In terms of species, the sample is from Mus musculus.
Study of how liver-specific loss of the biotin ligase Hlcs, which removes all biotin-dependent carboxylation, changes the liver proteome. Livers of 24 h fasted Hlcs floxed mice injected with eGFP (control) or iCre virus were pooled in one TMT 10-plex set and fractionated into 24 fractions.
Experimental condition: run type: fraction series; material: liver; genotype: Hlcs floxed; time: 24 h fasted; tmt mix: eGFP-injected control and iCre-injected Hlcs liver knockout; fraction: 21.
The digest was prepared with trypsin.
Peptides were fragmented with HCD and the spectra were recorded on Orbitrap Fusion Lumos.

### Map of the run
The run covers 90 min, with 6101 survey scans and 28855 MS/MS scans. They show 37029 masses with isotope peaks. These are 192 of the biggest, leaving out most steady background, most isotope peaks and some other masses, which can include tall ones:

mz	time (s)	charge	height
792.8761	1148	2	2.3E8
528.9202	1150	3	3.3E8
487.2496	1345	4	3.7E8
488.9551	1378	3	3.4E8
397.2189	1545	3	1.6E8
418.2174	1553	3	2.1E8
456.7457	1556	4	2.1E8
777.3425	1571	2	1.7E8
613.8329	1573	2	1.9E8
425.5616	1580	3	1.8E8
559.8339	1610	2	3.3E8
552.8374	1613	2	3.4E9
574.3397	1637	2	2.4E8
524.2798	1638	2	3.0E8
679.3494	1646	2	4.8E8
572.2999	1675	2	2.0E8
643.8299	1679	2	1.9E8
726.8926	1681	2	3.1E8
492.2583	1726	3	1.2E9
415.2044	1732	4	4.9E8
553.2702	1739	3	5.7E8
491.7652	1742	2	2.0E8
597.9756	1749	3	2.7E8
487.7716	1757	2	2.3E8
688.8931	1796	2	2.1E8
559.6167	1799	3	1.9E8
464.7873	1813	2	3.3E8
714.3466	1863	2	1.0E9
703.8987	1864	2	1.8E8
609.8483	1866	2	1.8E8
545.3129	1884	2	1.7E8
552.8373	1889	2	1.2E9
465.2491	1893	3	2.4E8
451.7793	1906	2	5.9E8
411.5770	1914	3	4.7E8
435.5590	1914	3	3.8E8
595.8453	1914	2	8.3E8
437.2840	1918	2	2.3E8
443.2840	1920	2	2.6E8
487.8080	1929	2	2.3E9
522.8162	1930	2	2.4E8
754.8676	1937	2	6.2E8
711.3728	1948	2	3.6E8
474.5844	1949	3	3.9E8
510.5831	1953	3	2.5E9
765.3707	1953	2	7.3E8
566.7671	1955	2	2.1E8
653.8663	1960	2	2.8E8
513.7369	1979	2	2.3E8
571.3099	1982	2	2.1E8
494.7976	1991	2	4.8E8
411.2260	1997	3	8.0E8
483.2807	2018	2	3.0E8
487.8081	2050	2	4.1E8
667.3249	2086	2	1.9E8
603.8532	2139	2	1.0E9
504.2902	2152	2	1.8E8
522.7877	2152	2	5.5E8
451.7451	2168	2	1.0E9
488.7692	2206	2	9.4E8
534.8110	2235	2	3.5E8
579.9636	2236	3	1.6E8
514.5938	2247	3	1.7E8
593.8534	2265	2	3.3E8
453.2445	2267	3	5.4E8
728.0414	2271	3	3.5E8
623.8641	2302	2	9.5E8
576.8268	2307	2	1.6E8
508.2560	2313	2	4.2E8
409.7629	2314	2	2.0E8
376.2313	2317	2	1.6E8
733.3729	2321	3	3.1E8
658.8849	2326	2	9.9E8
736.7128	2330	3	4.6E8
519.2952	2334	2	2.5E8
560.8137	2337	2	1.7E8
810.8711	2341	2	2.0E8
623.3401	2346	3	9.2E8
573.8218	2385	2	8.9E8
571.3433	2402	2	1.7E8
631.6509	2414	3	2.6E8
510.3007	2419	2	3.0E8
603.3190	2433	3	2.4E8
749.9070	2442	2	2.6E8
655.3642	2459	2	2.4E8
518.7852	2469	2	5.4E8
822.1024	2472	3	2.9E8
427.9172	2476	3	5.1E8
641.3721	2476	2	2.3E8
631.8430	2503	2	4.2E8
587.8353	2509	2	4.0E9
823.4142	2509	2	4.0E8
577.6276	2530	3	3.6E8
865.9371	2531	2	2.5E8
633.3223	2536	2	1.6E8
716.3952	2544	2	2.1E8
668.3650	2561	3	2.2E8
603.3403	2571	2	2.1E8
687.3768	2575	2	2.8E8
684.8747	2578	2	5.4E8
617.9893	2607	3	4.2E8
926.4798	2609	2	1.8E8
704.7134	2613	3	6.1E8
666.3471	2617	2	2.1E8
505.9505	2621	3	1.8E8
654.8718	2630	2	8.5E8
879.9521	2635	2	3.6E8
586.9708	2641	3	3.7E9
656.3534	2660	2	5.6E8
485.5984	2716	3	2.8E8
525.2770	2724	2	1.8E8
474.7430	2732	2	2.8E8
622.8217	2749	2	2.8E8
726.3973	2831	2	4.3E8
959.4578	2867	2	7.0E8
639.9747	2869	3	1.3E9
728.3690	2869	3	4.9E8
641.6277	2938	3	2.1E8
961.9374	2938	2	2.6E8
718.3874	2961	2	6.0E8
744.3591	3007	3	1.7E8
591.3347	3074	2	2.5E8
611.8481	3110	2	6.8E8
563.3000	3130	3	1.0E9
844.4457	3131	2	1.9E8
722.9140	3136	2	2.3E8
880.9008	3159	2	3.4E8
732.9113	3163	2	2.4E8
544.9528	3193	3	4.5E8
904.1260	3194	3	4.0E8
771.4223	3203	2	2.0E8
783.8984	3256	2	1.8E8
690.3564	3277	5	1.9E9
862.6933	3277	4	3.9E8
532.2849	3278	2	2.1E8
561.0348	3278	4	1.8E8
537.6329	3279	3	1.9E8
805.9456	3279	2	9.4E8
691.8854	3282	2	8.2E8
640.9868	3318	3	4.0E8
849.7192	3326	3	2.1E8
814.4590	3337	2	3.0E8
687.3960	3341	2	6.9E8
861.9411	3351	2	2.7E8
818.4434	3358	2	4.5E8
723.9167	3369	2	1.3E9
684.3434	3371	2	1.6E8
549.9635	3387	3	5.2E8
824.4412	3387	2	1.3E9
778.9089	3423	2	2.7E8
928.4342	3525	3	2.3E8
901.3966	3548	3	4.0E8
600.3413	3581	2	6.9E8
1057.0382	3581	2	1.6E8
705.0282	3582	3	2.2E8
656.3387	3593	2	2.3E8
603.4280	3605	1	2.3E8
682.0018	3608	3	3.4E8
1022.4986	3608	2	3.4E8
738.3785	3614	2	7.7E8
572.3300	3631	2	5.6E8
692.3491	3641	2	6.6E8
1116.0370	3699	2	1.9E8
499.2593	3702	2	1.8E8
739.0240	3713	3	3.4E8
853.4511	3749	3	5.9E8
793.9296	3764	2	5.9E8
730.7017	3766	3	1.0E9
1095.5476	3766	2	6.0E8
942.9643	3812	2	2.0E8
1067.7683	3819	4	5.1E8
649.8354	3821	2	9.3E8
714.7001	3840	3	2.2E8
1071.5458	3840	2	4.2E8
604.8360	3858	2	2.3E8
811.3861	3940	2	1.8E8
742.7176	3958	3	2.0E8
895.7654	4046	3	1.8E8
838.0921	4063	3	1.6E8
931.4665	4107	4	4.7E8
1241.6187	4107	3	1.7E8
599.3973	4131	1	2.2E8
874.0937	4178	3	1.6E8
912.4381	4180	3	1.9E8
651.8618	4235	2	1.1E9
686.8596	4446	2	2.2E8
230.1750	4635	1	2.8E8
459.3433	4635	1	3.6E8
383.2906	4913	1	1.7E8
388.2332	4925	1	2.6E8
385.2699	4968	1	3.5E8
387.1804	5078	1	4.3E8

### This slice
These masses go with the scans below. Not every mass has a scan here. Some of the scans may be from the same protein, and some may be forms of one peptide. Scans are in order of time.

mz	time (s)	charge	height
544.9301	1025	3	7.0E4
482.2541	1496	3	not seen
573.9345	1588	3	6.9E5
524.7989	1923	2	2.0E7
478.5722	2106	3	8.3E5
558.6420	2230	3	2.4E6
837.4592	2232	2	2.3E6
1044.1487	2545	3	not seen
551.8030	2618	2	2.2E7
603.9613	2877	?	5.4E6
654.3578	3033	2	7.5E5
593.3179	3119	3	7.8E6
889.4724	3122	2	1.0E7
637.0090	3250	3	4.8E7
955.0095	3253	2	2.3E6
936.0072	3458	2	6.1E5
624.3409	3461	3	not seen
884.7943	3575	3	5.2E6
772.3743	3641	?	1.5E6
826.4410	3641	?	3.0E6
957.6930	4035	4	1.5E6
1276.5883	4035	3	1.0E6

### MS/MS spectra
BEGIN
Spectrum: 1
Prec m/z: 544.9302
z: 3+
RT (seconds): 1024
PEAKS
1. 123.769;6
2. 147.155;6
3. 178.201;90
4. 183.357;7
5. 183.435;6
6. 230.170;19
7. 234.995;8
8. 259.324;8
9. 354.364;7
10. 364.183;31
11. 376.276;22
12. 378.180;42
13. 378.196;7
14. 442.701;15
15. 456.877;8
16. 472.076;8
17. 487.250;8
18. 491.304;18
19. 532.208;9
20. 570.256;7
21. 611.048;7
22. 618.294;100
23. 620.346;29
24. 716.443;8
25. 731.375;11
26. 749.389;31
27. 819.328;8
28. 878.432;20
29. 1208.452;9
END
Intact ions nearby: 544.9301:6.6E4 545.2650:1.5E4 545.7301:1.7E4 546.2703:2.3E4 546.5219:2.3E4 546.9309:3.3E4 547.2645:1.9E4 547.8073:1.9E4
Peak annotations:
b4 618.294
b5 2+ 378.180
y4 749.389
y3 620.346
y1 376.276
y5 878.432
intact tag 230.170
y2 491.304
b6 2+ 442.701
y4-H2O 731.375
Peptide: [+229.1629]-ESGDHEEEDK[+229.1629]
ID confidence: 0.99
Alternative assignments: nothing close
Source protein: Hepatoma-derived growth factor (Hdgf, P51859)

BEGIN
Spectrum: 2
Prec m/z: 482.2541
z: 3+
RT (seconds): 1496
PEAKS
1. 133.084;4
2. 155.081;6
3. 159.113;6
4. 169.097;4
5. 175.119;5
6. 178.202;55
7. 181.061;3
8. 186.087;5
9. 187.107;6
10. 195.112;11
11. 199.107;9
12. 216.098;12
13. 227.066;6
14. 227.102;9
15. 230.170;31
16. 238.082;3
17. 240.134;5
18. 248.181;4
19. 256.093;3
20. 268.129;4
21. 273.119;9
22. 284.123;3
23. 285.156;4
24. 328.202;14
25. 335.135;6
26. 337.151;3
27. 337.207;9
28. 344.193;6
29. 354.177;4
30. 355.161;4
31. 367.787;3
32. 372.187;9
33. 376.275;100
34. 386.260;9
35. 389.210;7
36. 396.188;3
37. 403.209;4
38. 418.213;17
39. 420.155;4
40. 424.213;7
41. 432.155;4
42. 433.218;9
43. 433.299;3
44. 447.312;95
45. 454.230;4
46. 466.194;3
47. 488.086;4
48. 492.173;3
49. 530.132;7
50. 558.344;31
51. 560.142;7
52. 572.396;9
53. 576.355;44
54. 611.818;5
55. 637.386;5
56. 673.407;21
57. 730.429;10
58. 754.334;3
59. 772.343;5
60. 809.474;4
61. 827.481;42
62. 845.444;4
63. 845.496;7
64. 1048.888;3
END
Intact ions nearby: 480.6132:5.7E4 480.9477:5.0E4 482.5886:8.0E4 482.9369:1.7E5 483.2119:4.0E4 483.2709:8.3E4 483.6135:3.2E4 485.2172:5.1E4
Peak annotations:
y1 376.275
y2 447.312
y3 576.355
intact tag 230.170
y3-H2O 558.344
y4 673.407
y4-H2O 2+ 328.202
internal SQ 216.098
y5 730.429
internal PE-CO 199.107
internal SQG 273.119
y4 2+ 337.207
internal PE 227.102
b4 372.187
internal GP 155.081
a4 344.193
b2 187.107
a2 159.113
internal QG 186.087
b8 772.343
b4-NH3 355.161
b2-H2O 169.097
internal QGV 285.156
b4-H2O 354.177
b5-NH3 454.230
b8-H2O 754.334
internal GPE 284.123
Peptide: VSQGVEDGPEAK[+229.1629]
ID confidence: 0.99
Alternative assignments: nothing close
Source protein: SUMO-activating enzyme subunit 1 (Sae1, Q9R1T2)

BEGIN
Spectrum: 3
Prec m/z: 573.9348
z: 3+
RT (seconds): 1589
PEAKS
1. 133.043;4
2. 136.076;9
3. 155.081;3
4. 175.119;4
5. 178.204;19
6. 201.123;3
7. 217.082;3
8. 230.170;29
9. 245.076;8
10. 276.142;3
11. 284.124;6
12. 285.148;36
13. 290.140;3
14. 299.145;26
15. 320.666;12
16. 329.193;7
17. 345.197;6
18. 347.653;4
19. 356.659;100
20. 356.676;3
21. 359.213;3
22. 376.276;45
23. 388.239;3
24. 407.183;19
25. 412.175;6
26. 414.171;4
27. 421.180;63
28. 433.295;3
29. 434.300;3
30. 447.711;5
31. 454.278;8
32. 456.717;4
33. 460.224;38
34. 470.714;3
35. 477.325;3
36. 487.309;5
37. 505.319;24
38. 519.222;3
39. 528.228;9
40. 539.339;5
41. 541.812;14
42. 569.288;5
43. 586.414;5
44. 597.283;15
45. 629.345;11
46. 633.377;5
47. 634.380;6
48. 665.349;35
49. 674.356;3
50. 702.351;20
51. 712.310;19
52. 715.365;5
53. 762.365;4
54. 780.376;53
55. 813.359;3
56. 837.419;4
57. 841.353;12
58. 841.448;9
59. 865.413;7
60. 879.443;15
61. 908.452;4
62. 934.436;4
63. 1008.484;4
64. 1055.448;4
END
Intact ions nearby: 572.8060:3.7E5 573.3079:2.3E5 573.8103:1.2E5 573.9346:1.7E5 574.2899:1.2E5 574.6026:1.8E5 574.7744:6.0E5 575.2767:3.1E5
Peak annotations:
b4 2+ 356.659
b5 2+ 421.180
y4 780.376
y1 376.276
b2 460.224
y3 665.349
intact tag 230.170
b3 2+ 299.145
y2 505.319
b4 712.310
b3 597.283
y5 879.443
b5 841.353
b7 2+ 528.228
internal DE 245.076
b5-H2O 2+ 412.175
b1 345.197
y2-H2O 487.309
a3 569.288
y4-H2O 762.365
b7 1055.448
y6 1008.484
b4-H2O 2+ 347.653
immonium C(cam) 133.043
b6 2+ 470.714
b3-H2O 2+ 290.140
internal DE-CO 217.082
a5 813.359
b7-H2O 2+ 519.222
Peptide: [+229.1629]-DDHDEVDC[+57.0215]EK[+229.1629]
ID confidence: 0.99
Alternative assignments: nothing close
Source protein: Phosphorylase b kinase regulatory subunit alpha, liver isoform (Phka2, Q8BWJ3)

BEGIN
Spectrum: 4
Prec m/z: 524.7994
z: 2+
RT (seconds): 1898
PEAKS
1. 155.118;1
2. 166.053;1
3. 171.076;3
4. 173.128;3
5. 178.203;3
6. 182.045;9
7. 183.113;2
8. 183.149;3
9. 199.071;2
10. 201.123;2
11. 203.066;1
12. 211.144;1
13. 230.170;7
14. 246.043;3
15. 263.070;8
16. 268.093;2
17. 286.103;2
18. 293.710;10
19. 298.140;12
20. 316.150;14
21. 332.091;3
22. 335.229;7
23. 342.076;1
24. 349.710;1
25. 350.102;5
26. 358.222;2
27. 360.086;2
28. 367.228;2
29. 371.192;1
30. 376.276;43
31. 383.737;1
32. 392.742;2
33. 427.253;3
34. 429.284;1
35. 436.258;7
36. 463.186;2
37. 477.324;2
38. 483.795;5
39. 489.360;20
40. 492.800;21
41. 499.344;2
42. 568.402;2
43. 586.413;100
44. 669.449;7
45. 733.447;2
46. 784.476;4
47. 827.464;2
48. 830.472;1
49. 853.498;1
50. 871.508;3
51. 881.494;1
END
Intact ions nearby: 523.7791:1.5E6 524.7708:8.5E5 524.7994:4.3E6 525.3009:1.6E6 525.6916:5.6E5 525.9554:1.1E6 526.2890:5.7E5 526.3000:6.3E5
Peak annotations:
y3 586.413
y1 376.276
prec-CH4SO 2+ 492.800
y2 489.360
b3 316.150
b3-H2O 298.140
internal DM[+15.9949] 263.070
y4-CH4SO 2+ 335.229
intact tag 230.170
y4-CH4SO 669.449
internal SDM[+15.9949] 350.102
y5-CH4SO 784.476
internal PL-CO 183.149
a2 173.128
y6-CH4SO 871.508
internal SDM[+15.9949]-H2O 332.091
b4 463.186
y3-H2O 568.402
b2 201.123
y4 2+ 367.228
b2-H2O 183.113
y4 733.447
internal PL 211.144
y5-H2O 830.472
internal SD 203.066
Peptide: LSDM[+15.9949]PLK[+229.1629]
ID confidence: 0.99
Alternative assignments: nothing close
Source protein: UDP-glucose:glycoprotein glucosyltransferase 1 (Uggt1, Q6P5E4)

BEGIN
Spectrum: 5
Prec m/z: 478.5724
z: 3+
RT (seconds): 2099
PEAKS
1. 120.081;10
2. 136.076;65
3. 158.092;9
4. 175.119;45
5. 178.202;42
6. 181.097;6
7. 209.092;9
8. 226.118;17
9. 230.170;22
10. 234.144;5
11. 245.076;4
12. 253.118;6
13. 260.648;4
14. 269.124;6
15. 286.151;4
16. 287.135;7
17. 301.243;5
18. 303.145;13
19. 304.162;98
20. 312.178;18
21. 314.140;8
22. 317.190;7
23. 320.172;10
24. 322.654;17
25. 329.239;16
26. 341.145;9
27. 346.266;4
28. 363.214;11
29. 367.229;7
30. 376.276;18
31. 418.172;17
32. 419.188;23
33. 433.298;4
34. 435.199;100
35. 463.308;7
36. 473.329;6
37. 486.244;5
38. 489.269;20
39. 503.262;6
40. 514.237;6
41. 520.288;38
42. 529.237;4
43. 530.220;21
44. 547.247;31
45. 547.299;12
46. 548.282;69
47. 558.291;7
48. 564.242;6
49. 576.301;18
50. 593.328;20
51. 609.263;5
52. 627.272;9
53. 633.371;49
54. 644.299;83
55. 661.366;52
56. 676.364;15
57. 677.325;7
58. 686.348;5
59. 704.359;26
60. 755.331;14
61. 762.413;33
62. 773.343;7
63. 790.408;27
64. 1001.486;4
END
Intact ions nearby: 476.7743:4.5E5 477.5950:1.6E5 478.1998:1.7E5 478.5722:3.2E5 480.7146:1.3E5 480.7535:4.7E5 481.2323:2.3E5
Peak annotations:
b3 435.199
y2 304.162
y5 644.299
b4 548.282
immonium Y 136.076
b5 661.366
a5 633.371
y1 175.119
a4 520.288
a6 762.413
y4 547.247
b6 790.408
y3 419.188
y4-NH3 530.220
y5 2+ 322.654
b3-NH3 418.172
internal PQ 226.118
y6-H2O 755.331
b2-NH3 303.145
b2 320.172
internal PQD 341.145
y5-NH3 627.272
y1-NH3 158.092
y5-NH3 2+ 314.140
y6 773.343
y2-NH3 287.135
internal DE 245.076
y4-H2O 529.237
y2-H2O 286.151
Peptide: YRDILEPQDER
ID confidence: 0.99
Alternative assignments: nothing close
Source protein: Lipopolysaccharide-responsive and beige-like anchor protein (Lrba, Q9ESE1)

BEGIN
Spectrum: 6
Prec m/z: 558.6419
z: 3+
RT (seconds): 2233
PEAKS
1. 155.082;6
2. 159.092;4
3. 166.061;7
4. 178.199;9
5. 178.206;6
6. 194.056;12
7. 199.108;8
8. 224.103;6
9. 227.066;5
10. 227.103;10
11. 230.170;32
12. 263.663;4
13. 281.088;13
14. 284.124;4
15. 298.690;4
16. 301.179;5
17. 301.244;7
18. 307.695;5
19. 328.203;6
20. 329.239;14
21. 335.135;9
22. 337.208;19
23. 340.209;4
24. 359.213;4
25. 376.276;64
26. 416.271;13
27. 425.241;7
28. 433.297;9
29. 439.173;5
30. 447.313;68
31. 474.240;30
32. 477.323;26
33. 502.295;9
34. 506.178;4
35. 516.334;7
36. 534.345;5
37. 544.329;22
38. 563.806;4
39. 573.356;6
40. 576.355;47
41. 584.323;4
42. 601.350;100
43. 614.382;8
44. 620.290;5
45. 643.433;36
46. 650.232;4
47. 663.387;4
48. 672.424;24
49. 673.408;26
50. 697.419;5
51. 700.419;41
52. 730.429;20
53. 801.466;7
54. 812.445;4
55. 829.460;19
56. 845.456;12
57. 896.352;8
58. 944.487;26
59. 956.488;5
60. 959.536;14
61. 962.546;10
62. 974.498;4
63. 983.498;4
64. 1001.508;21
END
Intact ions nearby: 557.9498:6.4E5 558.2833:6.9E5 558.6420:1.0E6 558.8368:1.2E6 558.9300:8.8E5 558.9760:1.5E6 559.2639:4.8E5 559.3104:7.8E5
Relative to scan 2, the neutral mass is about 229.16 Da heavier. Shared peaks include that scan's y1, y2, y3, y4, y4 2+ and y5. Moved by the same mass: that scan's b2 to 416.271, b4 to 601.350, b8 to 1001.508.
Peak annotations:
b4 601.350
y2 447.313
y1 376.276
y3 576.355
b5 700.419
intact tag 230.170
y4 673.408
b7 944.487
a5 672.424
b3 544.329
b8 1001.508
y5 730.429
b6 829.460
y4 2+ 337.208
b1 329.239
b2 416.271
y6 845.456
internal PE 227.103
internal PE-CO 199.108
a1 301.244
a3 516.334
a6 801.466
internal GP 155.082
y4-H2O 2+ 328.203
a4 573.356
y7-H2O 956.488
y7 974.498
b8-H2O 983.498
internal GPE 284.124
b4-NH3 584.323
Peptide: [+229.1629]-VSQGVEDGPEAK[+229.1629]
ID confidence: 0.99
Alternative assignments: nothing close
Source protein: SUMO-activating enzyme subunit 1 (Sae1, Q9R1T2)

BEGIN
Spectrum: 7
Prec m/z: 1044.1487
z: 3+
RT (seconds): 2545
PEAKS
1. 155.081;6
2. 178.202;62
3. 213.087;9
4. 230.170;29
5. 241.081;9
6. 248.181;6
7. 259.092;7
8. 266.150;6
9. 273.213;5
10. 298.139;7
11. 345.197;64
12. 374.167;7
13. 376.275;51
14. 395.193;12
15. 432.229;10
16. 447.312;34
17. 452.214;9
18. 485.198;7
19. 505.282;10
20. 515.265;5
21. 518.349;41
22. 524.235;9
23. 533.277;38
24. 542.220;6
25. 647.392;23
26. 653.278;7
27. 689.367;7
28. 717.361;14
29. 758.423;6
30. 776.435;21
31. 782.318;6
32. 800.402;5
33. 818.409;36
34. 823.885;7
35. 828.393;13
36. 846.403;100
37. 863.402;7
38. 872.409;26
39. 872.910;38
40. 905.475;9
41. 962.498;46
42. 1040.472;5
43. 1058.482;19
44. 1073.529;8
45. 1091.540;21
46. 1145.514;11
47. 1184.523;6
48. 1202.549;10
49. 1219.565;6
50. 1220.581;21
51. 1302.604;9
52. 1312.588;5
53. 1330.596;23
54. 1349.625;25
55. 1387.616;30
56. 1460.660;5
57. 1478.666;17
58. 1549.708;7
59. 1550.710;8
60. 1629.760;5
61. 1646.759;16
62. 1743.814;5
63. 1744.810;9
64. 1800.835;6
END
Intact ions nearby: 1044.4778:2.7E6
Peak annotations:
b6 846.403
b1 345.197
y1 376.275
y7 962.498
y3 518.349
y14 2+ isotope 872.910
b3 533.277
a6 818.409
y2 447.312
b12 1387.616
intact tag 230.170
y14 2+ 872.409
y10 1349.625
y4 647.392
b11 1330.596
y5 776.435
y8 1091.540
y9 1220.581
b8 1058.482
y11 1478.666
y13 1646.759
b5 717.361
b6-H2O 828.393
internal PPAE 395.193
b9 1145.514
a3 505.282
b2 432.229
internal EE-H2O 241.081
y6 905.475
internal PD 213.087
y14 isotope 1744.810
internal PPAEE 524.235
a11 1302.604
y12 isotope 1550.710
y8-H2O 1073.529
y13 2+ 823.885
internal EE 259.092
internal PPAEEE 653.278
a5 689.367
internal PDSGQ 485.198
y12 1549.708
y14-H2O 2+ 863.402
internal PAE 298.139
b10-H2O 1184.523
internal PPA 266.150
internal GP 155.081
y5-H2O 758.423
internal PDSGQG 542.220
y15 1800.835
y14 1743.814
b8-H2O 1040.472
b3-H2O 515.265
y11-H2O 1460.660
b11-H2O 1312.588
Peptide: [+229.1629]-N[+0.9840]STPSEPDSGQGPPAEEEEGEEEAAK[+229.1629]
ID confidence: 0.99
Alternative assignments: nothing close
Source protein: Hepatoma-derived growth factor (Hdgf, P51859)

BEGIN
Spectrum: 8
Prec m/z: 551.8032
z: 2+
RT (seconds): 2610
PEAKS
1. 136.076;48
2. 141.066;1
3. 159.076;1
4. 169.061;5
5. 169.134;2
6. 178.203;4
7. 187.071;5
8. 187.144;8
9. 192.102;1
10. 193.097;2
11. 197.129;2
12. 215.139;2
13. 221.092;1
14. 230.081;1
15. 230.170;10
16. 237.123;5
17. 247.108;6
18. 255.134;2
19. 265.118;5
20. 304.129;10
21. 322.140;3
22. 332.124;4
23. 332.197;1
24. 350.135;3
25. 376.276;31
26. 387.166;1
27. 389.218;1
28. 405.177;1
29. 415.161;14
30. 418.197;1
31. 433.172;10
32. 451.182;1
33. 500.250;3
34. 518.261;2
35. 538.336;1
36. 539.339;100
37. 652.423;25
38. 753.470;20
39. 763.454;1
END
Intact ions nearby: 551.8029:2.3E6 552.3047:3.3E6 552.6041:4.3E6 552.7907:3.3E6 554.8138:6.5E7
Peak annotations:
y2 539.339
immonium Y 136.076
y1 376.276
y3 652.423
y4 753.470
intact tag 230.170
b4-H2O 433.172
internal TI-CO 187.144
internal YT-H2O 247.108
b2 187.071
b2-H2O 169.061
internal YT-CO 237.123
internal YT 265.118
b3-H2O 332.124
b3 350.135
a3 322.140
internal GY-CO 193.097
internal TI 215.139
internal TI-H2O 197.129
b4 451.182
internal GY 221.092
a2 159.076
Peptide: EGYTIYK[+229.1629]
ID confidence: 0.98
Alternative assignments: nothing close
Source protein: Clustered mitochondria protein homolog (Cluh, Q5SW19)

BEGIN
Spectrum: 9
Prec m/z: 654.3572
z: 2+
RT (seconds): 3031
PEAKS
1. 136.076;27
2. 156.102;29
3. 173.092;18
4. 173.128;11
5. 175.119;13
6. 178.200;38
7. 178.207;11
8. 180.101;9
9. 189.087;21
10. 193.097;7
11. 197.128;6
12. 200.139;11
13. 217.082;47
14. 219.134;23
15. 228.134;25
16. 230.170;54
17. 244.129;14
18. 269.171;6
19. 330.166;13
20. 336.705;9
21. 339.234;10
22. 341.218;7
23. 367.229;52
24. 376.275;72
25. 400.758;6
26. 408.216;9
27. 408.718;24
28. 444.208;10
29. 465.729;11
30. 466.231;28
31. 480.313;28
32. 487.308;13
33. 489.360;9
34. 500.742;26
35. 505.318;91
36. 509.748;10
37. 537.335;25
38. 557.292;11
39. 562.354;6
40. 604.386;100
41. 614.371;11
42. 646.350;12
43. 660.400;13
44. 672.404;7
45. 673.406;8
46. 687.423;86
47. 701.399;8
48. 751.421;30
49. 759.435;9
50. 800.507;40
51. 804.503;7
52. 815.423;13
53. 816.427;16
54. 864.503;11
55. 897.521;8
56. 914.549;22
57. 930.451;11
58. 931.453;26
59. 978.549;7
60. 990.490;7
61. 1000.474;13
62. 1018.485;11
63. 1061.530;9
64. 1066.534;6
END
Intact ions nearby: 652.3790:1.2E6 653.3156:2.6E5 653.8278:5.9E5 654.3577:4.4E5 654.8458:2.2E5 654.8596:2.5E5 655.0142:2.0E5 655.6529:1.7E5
Peak annotations:
y3 604.386
y2 505.318
y4-CH4SO 687.423
y1 376.275
intact tag 230.170
b2 217.082
y5-CH4SO 800.507
y4 751.421
y6-CH4SO 914.549
a2 189.087
b3 330.166
y2-H2O 487.308
y5 864.503
b5 557.292
b4 444.208
internal LNL 341.218
y6 978.549
Peptide: SELNLM[+15.9949]VEK[+229.1629]
ID confidence: 0.99
Alternative assignments: nothing close
Source protein: Microtubule-actin cross-linking factor 1, isoforms 1/2/3/4 (Macf1, Q9QXZ0)

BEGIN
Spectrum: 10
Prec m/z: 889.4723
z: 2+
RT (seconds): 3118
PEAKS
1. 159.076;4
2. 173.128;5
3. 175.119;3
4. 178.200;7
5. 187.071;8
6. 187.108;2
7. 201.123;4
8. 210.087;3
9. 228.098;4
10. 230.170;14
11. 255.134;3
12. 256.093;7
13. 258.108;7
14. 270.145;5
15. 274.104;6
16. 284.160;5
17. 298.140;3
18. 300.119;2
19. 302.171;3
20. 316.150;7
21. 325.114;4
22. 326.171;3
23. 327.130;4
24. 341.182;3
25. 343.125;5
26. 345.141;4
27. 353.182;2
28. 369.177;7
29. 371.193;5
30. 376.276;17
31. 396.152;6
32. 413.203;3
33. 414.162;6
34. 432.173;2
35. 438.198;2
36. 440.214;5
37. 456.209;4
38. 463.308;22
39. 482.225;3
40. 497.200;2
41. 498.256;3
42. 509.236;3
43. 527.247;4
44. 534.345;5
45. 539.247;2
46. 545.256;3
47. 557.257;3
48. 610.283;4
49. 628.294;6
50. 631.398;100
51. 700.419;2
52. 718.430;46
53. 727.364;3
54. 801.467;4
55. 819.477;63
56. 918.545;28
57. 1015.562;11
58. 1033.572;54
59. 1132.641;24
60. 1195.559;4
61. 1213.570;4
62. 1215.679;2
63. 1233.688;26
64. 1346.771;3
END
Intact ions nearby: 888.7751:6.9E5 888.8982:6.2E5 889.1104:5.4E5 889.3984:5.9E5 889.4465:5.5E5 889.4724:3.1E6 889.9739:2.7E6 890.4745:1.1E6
Peak annotations:
y4 631.398
y6 819.477
y8 1033.572
y5 718.430
y7 918.545
y10 1233.688
y9 1132.641
y2 463.308
y1 376.276
intact tag 230.170
y8-H2O 1015.562
b2 187.071
b3 258.108
internal DAS-H2O 256.093
internal TVD 316.150
b7-H2O 628.294
internal DAS 274.104
b5-H2O 414.162
y3 534.345
internal SLT-H2O 284.160
internal SL-CO 173.128
a2 159.076
b4-H2O 327.130
internal SL 201.123
b6-H2O 527.247
b4 345.141
y6-H2O 801.467
y11 1346.771
internal SLT 302.171
b6 545.256
internal TVD-H2O 298.140
b8-H2O 727.364
y5-H2O 700.419
y10-H2O 1215.679
b5 432.173
Peptide: ADASSLTVDVTSPASK[+229.1629]
ID confidence: 0.99
Alternative assignments: nothing close
Source protein: Golgi reassembly-stacking protein 2 (Gorasp2, Q99JX3)

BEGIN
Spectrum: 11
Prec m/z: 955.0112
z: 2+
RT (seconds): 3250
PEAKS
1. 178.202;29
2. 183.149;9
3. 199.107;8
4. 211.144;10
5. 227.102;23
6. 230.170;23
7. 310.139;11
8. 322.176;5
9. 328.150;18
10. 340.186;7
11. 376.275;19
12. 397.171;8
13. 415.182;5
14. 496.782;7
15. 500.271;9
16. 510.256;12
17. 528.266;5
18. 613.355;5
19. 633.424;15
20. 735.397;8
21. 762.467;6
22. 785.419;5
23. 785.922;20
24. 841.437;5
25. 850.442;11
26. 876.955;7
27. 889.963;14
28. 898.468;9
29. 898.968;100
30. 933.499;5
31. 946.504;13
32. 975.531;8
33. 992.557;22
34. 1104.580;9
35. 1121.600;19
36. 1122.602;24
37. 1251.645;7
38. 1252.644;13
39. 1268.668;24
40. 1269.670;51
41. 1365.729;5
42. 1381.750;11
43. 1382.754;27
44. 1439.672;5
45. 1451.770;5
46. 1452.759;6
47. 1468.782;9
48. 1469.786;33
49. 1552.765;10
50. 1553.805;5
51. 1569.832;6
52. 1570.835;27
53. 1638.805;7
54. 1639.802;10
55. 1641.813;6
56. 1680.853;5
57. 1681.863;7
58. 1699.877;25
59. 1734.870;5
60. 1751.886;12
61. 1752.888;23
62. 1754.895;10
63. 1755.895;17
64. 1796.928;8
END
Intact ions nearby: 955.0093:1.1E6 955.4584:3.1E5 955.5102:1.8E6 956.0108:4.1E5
Peak annotations:
y8 1268.668
y7 isotope 1122.602
intact tag 230.170
y6 992.557
y1 376.275
y7 1121.600
internal PET 328.150
y3 633.424
prec-NH3 2+ 946.504
b5-H2O 510.256
y9 1381.750
internal PET-H2O 310.139
b2 211.144
a5 500.271
y10 1468.782
y7-NH3 1104.580
a2 183.149
y13 2+ 898.468
y6-NH3 975.531
b3 340.186
y12-H2O isotope 1681.863
y8-NH3 1251.645
y11 1569.832
y4 762.467
y10-NH3 1451.770
y12-H2O 1680.853
b3-H2O 322.176
y11 2+ 785.419
internal PETS 415.182
b5 528.266
Peptide: LPETSLFETEETRK[+229.1629]
ID confidence: 0.99
Alternative assignments: nothing close
Source protein: Lysine--tRNA ligase (Kars1, Q99MN1)

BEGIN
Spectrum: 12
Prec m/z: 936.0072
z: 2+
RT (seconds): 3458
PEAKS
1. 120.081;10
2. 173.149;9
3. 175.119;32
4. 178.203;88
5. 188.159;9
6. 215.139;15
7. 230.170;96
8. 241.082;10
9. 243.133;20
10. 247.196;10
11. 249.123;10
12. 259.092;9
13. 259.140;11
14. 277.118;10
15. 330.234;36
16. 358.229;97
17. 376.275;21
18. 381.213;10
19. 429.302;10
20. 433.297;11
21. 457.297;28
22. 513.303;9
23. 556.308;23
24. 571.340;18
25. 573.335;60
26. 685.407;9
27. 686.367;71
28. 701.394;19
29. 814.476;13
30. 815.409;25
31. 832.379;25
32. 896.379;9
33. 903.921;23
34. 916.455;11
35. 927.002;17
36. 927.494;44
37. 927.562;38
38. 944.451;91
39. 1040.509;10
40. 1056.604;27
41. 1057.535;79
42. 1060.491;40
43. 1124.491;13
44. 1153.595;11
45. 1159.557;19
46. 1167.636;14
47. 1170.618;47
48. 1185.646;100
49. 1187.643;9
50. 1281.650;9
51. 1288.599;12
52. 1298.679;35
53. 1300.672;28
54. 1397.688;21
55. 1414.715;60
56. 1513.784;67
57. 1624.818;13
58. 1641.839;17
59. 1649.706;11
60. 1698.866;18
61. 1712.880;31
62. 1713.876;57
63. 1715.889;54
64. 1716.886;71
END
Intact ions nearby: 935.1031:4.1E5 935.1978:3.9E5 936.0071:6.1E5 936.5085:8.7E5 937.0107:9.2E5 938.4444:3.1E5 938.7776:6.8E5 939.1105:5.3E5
Peak annotations:
y10 1185.646
b1 358.229
intact tag 230.170
b6 944.451
b7 1057.535
b4 686.367
y13 1513.784
y5 573.335
y12 1414.715
b8 1170.618
prec-NH3 2+ 927.494
y8 927.562
a1 330.234
b9 1298.679
y1 175.119
b2 457.297
y11 1300.672
y9 1056.604
b5 815.409
y5-NH3 556.308
y12-NH3 1397.688
internal EL 243.133
y6 701.394
b3 571.340
prec-H2O 2+ 927.002
internal LT 215.139
y10-H2O 1167.636
y7 814.476
b8-NH3 1153.595
a6 916.455
y2-NH3 259.140
internal EE-H2O 241.082
b7-NH3 1040.509
a2 429.302
internal EE 259.092
b9-NH3 1281.650
Peptide: [+229.1629]-QVNDEELLQPSLTR
ID confidence: 0.99
Alternative assignments: nothing close
Source protein: Syntaxin-17 (Stx17, Q9D0I4)

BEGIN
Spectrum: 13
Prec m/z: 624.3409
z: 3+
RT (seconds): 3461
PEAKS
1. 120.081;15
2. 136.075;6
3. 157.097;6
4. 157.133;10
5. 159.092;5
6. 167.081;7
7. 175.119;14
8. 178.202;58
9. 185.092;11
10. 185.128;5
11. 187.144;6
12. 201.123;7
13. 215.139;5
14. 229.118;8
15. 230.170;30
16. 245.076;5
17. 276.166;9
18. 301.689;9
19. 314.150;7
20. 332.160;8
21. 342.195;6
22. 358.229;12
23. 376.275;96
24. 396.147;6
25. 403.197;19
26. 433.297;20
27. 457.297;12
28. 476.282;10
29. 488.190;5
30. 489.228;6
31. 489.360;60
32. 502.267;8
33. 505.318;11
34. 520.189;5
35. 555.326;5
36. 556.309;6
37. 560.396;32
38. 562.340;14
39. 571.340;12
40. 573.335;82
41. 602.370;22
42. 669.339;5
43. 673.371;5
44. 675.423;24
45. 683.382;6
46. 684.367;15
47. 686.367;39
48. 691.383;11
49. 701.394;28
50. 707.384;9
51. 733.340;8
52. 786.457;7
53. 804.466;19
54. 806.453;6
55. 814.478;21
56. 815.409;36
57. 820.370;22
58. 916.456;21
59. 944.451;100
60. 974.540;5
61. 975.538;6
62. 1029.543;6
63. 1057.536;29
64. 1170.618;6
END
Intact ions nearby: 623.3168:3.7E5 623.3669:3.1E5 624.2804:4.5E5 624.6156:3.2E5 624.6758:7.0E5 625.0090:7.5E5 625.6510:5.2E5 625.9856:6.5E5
The same neutral mass as scan 12, in a different charge state and at about the same time. The peaks in common include scan 12's b5, b6, b7, b8, y1, y5, y6 and y7.
Peak annotations:
b6 944.451
y5 573.335
b4 686.367
b5 815.409
intact tag 230.170
b7 1057.536
y6 701.394
y7 814.478
a6 916.456
y6-NH3 684.367
y1 175.119
b3 571.340
b1 358.229
b2 457.297
internal PS 185.092
y4 476.282
y2 276.166
internal SL 201.123
internal PS-H2O 167.081
y6-H2O 683.382
internal LT-CO 187.144
internal PS-CO 157.097
a7 1029.543
b8 1170.618
y5-NH3 556.309
y6-H2O 2+ 342.195
b4-NH3 669.339
internal LT 215.139
y5-H2O 555.326
internal DE 245.076
Peptide: [+229.1629]-QVNDEELLQPSLTR
ID confidence: 0.99
Alternative assignments: nothing close
Source protein: Syntaxin-17 (Stx17, Q9D0I4)

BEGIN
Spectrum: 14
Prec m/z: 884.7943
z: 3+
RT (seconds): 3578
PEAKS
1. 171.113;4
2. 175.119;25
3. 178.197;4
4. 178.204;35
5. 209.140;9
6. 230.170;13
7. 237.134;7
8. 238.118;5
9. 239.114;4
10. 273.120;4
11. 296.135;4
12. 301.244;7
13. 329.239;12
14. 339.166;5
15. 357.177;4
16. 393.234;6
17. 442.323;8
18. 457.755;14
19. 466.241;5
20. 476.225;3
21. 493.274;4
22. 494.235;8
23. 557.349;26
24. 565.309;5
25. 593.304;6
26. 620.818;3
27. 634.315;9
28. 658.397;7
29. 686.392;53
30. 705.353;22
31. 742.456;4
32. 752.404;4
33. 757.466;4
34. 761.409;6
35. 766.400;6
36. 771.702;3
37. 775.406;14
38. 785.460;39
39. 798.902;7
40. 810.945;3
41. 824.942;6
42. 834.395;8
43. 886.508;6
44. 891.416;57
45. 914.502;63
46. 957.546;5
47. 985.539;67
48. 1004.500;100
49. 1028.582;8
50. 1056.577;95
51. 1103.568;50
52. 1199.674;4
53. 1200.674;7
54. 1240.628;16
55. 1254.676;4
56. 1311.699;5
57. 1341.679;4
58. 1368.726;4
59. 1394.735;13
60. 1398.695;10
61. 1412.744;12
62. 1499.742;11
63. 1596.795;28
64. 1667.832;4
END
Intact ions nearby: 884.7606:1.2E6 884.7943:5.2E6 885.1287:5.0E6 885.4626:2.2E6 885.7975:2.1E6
Peak annotations:
y10 1004.500
b8 1056.577
b7 985.539
b6 914.502
y9 891.416
b4 686.392
y11 1103.568
b5 785.460
y16 1596.795
b3 557.349
y1 175.119
y7 705.353
y12 1240.628
b13 2+ 775.406
b12-H2O 1394.735
intact tag 230.170
b12 1412.744
b1 329.239
y15 1499.742
y14 1398.695
y6 634.315
internal HV-CO 209.140
y10-NH3 2+ 494.235
a8 1028.582
y8 834.395
b2 442.323
y16 2+ 798.902
internal HV 237.134
a1 301.244
a4 658.397
a6 886.508
b14 2+ 824.942
internal PTGTHV 593.304
b13-H2O 2+ 766.400
b11 1311.699
a7 957.546
a5 757.466
b10 1254.676
y13 1341.679
internal LG 171.113
y2-NH3 273.120
internal PTGT 357.177
internal GTH 296.135
y17 1667.832
internal TH 239.114
y12 2+ 620.818
Peptide: [+229.1629]-VLDEVEAAPTGTHVLGEAGTSVDR
ID confidence: 0.99
Alternative assignments: nothing close
Source protein: Apol9a protein (Apol9a, Q8VDU3)

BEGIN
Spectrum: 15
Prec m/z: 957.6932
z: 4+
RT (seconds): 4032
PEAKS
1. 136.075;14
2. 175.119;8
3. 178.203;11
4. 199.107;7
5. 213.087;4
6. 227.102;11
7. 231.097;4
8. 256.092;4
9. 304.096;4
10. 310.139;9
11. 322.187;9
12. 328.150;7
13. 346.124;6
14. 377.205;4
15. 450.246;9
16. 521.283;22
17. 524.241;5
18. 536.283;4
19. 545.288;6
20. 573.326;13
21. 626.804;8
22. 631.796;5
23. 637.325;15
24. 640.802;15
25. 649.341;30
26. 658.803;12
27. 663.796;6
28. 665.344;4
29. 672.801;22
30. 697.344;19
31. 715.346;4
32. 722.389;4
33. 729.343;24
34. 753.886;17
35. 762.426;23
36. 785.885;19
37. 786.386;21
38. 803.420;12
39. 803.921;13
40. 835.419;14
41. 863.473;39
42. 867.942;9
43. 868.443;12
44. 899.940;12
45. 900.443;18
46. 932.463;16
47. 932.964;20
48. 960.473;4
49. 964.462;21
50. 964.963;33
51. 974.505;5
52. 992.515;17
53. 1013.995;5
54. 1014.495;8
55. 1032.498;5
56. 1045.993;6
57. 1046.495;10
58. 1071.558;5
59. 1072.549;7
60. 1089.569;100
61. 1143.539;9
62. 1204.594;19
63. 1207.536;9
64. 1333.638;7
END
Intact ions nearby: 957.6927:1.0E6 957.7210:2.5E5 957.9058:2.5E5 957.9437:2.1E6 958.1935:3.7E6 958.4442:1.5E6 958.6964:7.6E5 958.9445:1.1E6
Peak annotations:
y9 1089.569
y7 863.473
b14 2+ isotope 964.963
y5 649.341
b10 2+ 729.343
y6 762.426
b9 2+ 672.801
y4 521.283
b14 2+ 964.462
b11 2+ isotope 786.386
b11 2+ 785.885
y10 1204.594
b13 2+ isotope 900.443
y8 992.515
b3 637.325
b12 2+ 835.419
immonium Y 136.075
b3-CH4SO 573.326
b13 2+ 899.940
y11-NH3 2+ 658.803
internal PE 227.102
b15 2+ isotope 1046.495
b8-CH4SO 1143.539
y2 322.187
internal PET-H2O 310.139
y3 450.246
b8 1207.536
y1 175.119
internal PET 328.150
y11 1333.638
internal PE-CO 199.107
y9-NH3 1072.549
y9 2+ 545.288
b9-H2O 2+ 663.796
b15 2+ 1045.993
internal DTE 346.124
y8-H2O 974.505
y9-H2O 1071.558
b2 524.241
internal DP 213.087
b6 960.473
internal MGD 304.096
y9-H2O 2+ 536.283
internal TE 231.097
b1 377.205
Peptide: [+229.1629]-M[+15.9949]M[+15.9949]LPPEC[+57.0215]SHLLVEEYMGDTEDPETLQAQFR
ID confidence: 0.99
Alternative assignments: nothing close
Source protein: Pyrethroid hydrolase Ces2a (Ces2a, Q8QZR3)

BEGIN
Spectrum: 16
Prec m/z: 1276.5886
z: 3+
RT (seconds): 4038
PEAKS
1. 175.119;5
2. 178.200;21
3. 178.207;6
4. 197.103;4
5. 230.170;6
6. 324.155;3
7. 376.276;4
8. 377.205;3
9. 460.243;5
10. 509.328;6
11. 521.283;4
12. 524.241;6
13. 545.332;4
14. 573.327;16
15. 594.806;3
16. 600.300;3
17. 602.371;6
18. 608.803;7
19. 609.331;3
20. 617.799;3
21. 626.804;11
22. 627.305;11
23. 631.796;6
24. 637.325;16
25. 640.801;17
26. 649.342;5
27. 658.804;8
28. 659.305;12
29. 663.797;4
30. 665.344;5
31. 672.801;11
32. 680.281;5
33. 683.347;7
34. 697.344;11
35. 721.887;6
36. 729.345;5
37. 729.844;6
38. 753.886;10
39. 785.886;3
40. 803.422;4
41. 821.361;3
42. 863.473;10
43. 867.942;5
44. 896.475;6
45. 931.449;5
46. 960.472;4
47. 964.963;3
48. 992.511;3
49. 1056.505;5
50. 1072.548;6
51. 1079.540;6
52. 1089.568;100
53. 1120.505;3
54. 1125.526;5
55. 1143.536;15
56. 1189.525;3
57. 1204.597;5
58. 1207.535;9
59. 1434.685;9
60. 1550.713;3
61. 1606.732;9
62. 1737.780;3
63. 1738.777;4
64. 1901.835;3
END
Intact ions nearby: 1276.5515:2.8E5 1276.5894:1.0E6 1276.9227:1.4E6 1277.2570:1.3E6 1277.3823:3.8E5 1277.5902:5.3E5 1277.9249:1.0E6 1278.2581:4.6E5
The same neutral mass as scan 15, in a different charge state and at about the same time. Shared peaks include that scan's b11 2+, y1, y4, y5, y7, y8, y9 and y10.
Peak annotations:
y9 1089.568
b3-CH4SO 573.327
b3 637.325
b8-CH4SO 1143.536
y11-NH3 2+ isotope 659.305
b9 2+ 672.801
y7 863.473
y14 1606.732
y12 1434.685
b8 1207.535
y11-NH3 2+ 658.804
y9-NH3 1072.548
b6-CH4SO 896.475
intact tag 230.170
b10 2+ isotope 729.844
b2 524.241
b7-CH4SO 1056.505
y5 649.342
b10 2+ 729.345
y10 1204.597
y1 175.119
b2-CH4SO 460.243
y4 521.283
b6 960.472
y15 isotope 1738.777
b9-H2O 2+ 663.797
y8 992.511
b11 2+ 785.886
y15 1737.780
b8-H2O 1189.525
b7 1120.505
a3 609.331
internal PPE 324.155
b1 377.205
Peptide: [+229.1629]-M[+15.9949]M[+15.9949]LPPEC[+57.0215]SHLLVEEYMGDTEDPETLQAQFR
ID confidence: 0.99
Alternative assignments: nothing close
Source protein: Pyrethroid hydrolase Ces2a (Ces2a, Q8QZR3)

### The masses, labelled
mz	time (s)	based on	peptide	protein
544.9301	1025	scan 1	[+229.1629]-ESGDHEEEDK[+229.1629]	Hdgf
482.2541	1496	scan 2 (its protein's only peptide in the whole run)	VSQGVEDGPEAK[+229.1629]	Sae1 (rests on one peptide)
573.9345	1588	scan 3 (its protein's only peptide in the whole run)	[+229.1629]-DDHDEVDC[+57.0215]EK[+229.1629]	Phka2 (rests on one peptide)
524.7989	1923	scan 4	LSDM[+15.9949]PLK[+229.1629]	Uggt1
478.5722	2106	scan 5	YRDILEPQDER	Lrba
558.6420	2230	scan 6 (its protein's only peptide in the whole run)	[+229.1629]-VSQGVEDGPEAK[+229.1629]	Sae1 (rests on one peptide)
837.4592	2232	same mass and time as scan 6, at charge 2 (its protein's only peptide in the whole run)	[+229.1629]-VSQGVEDGPEAK[+229.1629]	Sae1 (rests on one peptide)
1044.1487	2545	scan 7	[+229.1629]-N[+0.9840]STPSEPDSGQGPPAEEEEGEEEAAK[+229.1629]	Hdgf
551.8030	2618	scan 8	EGYTIYK[+229.1629]	Cluh
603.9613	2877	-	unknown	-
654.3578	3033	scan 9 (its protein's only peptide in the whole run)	SELNLM[+15.9949]VEK[+229.1629]	Macf1 (rests on one peptide)
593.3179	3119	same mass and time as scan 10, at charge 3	ADASSLTVDVTSPASK[+229.1629]	Gorasp2
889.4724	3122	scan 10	ADASSLTVDVTSPASK[+229.1629]	Gorasp2
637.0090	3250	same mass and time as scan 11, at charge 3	LPETSLFETEETRK[+229.1629]	Kars1
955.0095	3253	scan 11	LPETSLFETEETRK[+229.1629]	Kars1
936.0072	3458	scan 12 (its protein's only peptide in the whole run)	[+229.1629]-QVNDEELLQPSLTR	Stx17 (rests on one peptide)
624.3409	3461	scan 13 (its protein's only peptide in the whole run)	[+229.1629]-QVNDEELLQPSLTR	Stx17 (rests on one peptide)
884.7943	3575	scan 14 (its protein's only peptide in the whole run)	[+229.1629]-VLDEVEAAPTGTHVLGEAGTSVDR	Apol9a (rests on one peptide)
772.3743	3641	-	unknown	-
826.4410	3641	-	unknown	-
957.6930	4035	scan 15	[+229.1629]-M[+15.9949]M[+15.9949]LPPEC[+57.0215]SHLLVEEYMGDTEDPETLQAQFR	Ces2a
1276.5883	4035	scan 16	[+229.1629]-M[+15.9949]M[+15.9949]LPPEC[+57.0215]SHLLVEEYMGDTEDPETLQAQFR	Ces2a

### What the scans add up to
- Scans 1 and 7: 2 peptides of Hepatoma-derived growth factor (Hdgf, P51859). These scans cover residues 171-180 and 198-223 of its 237 residues.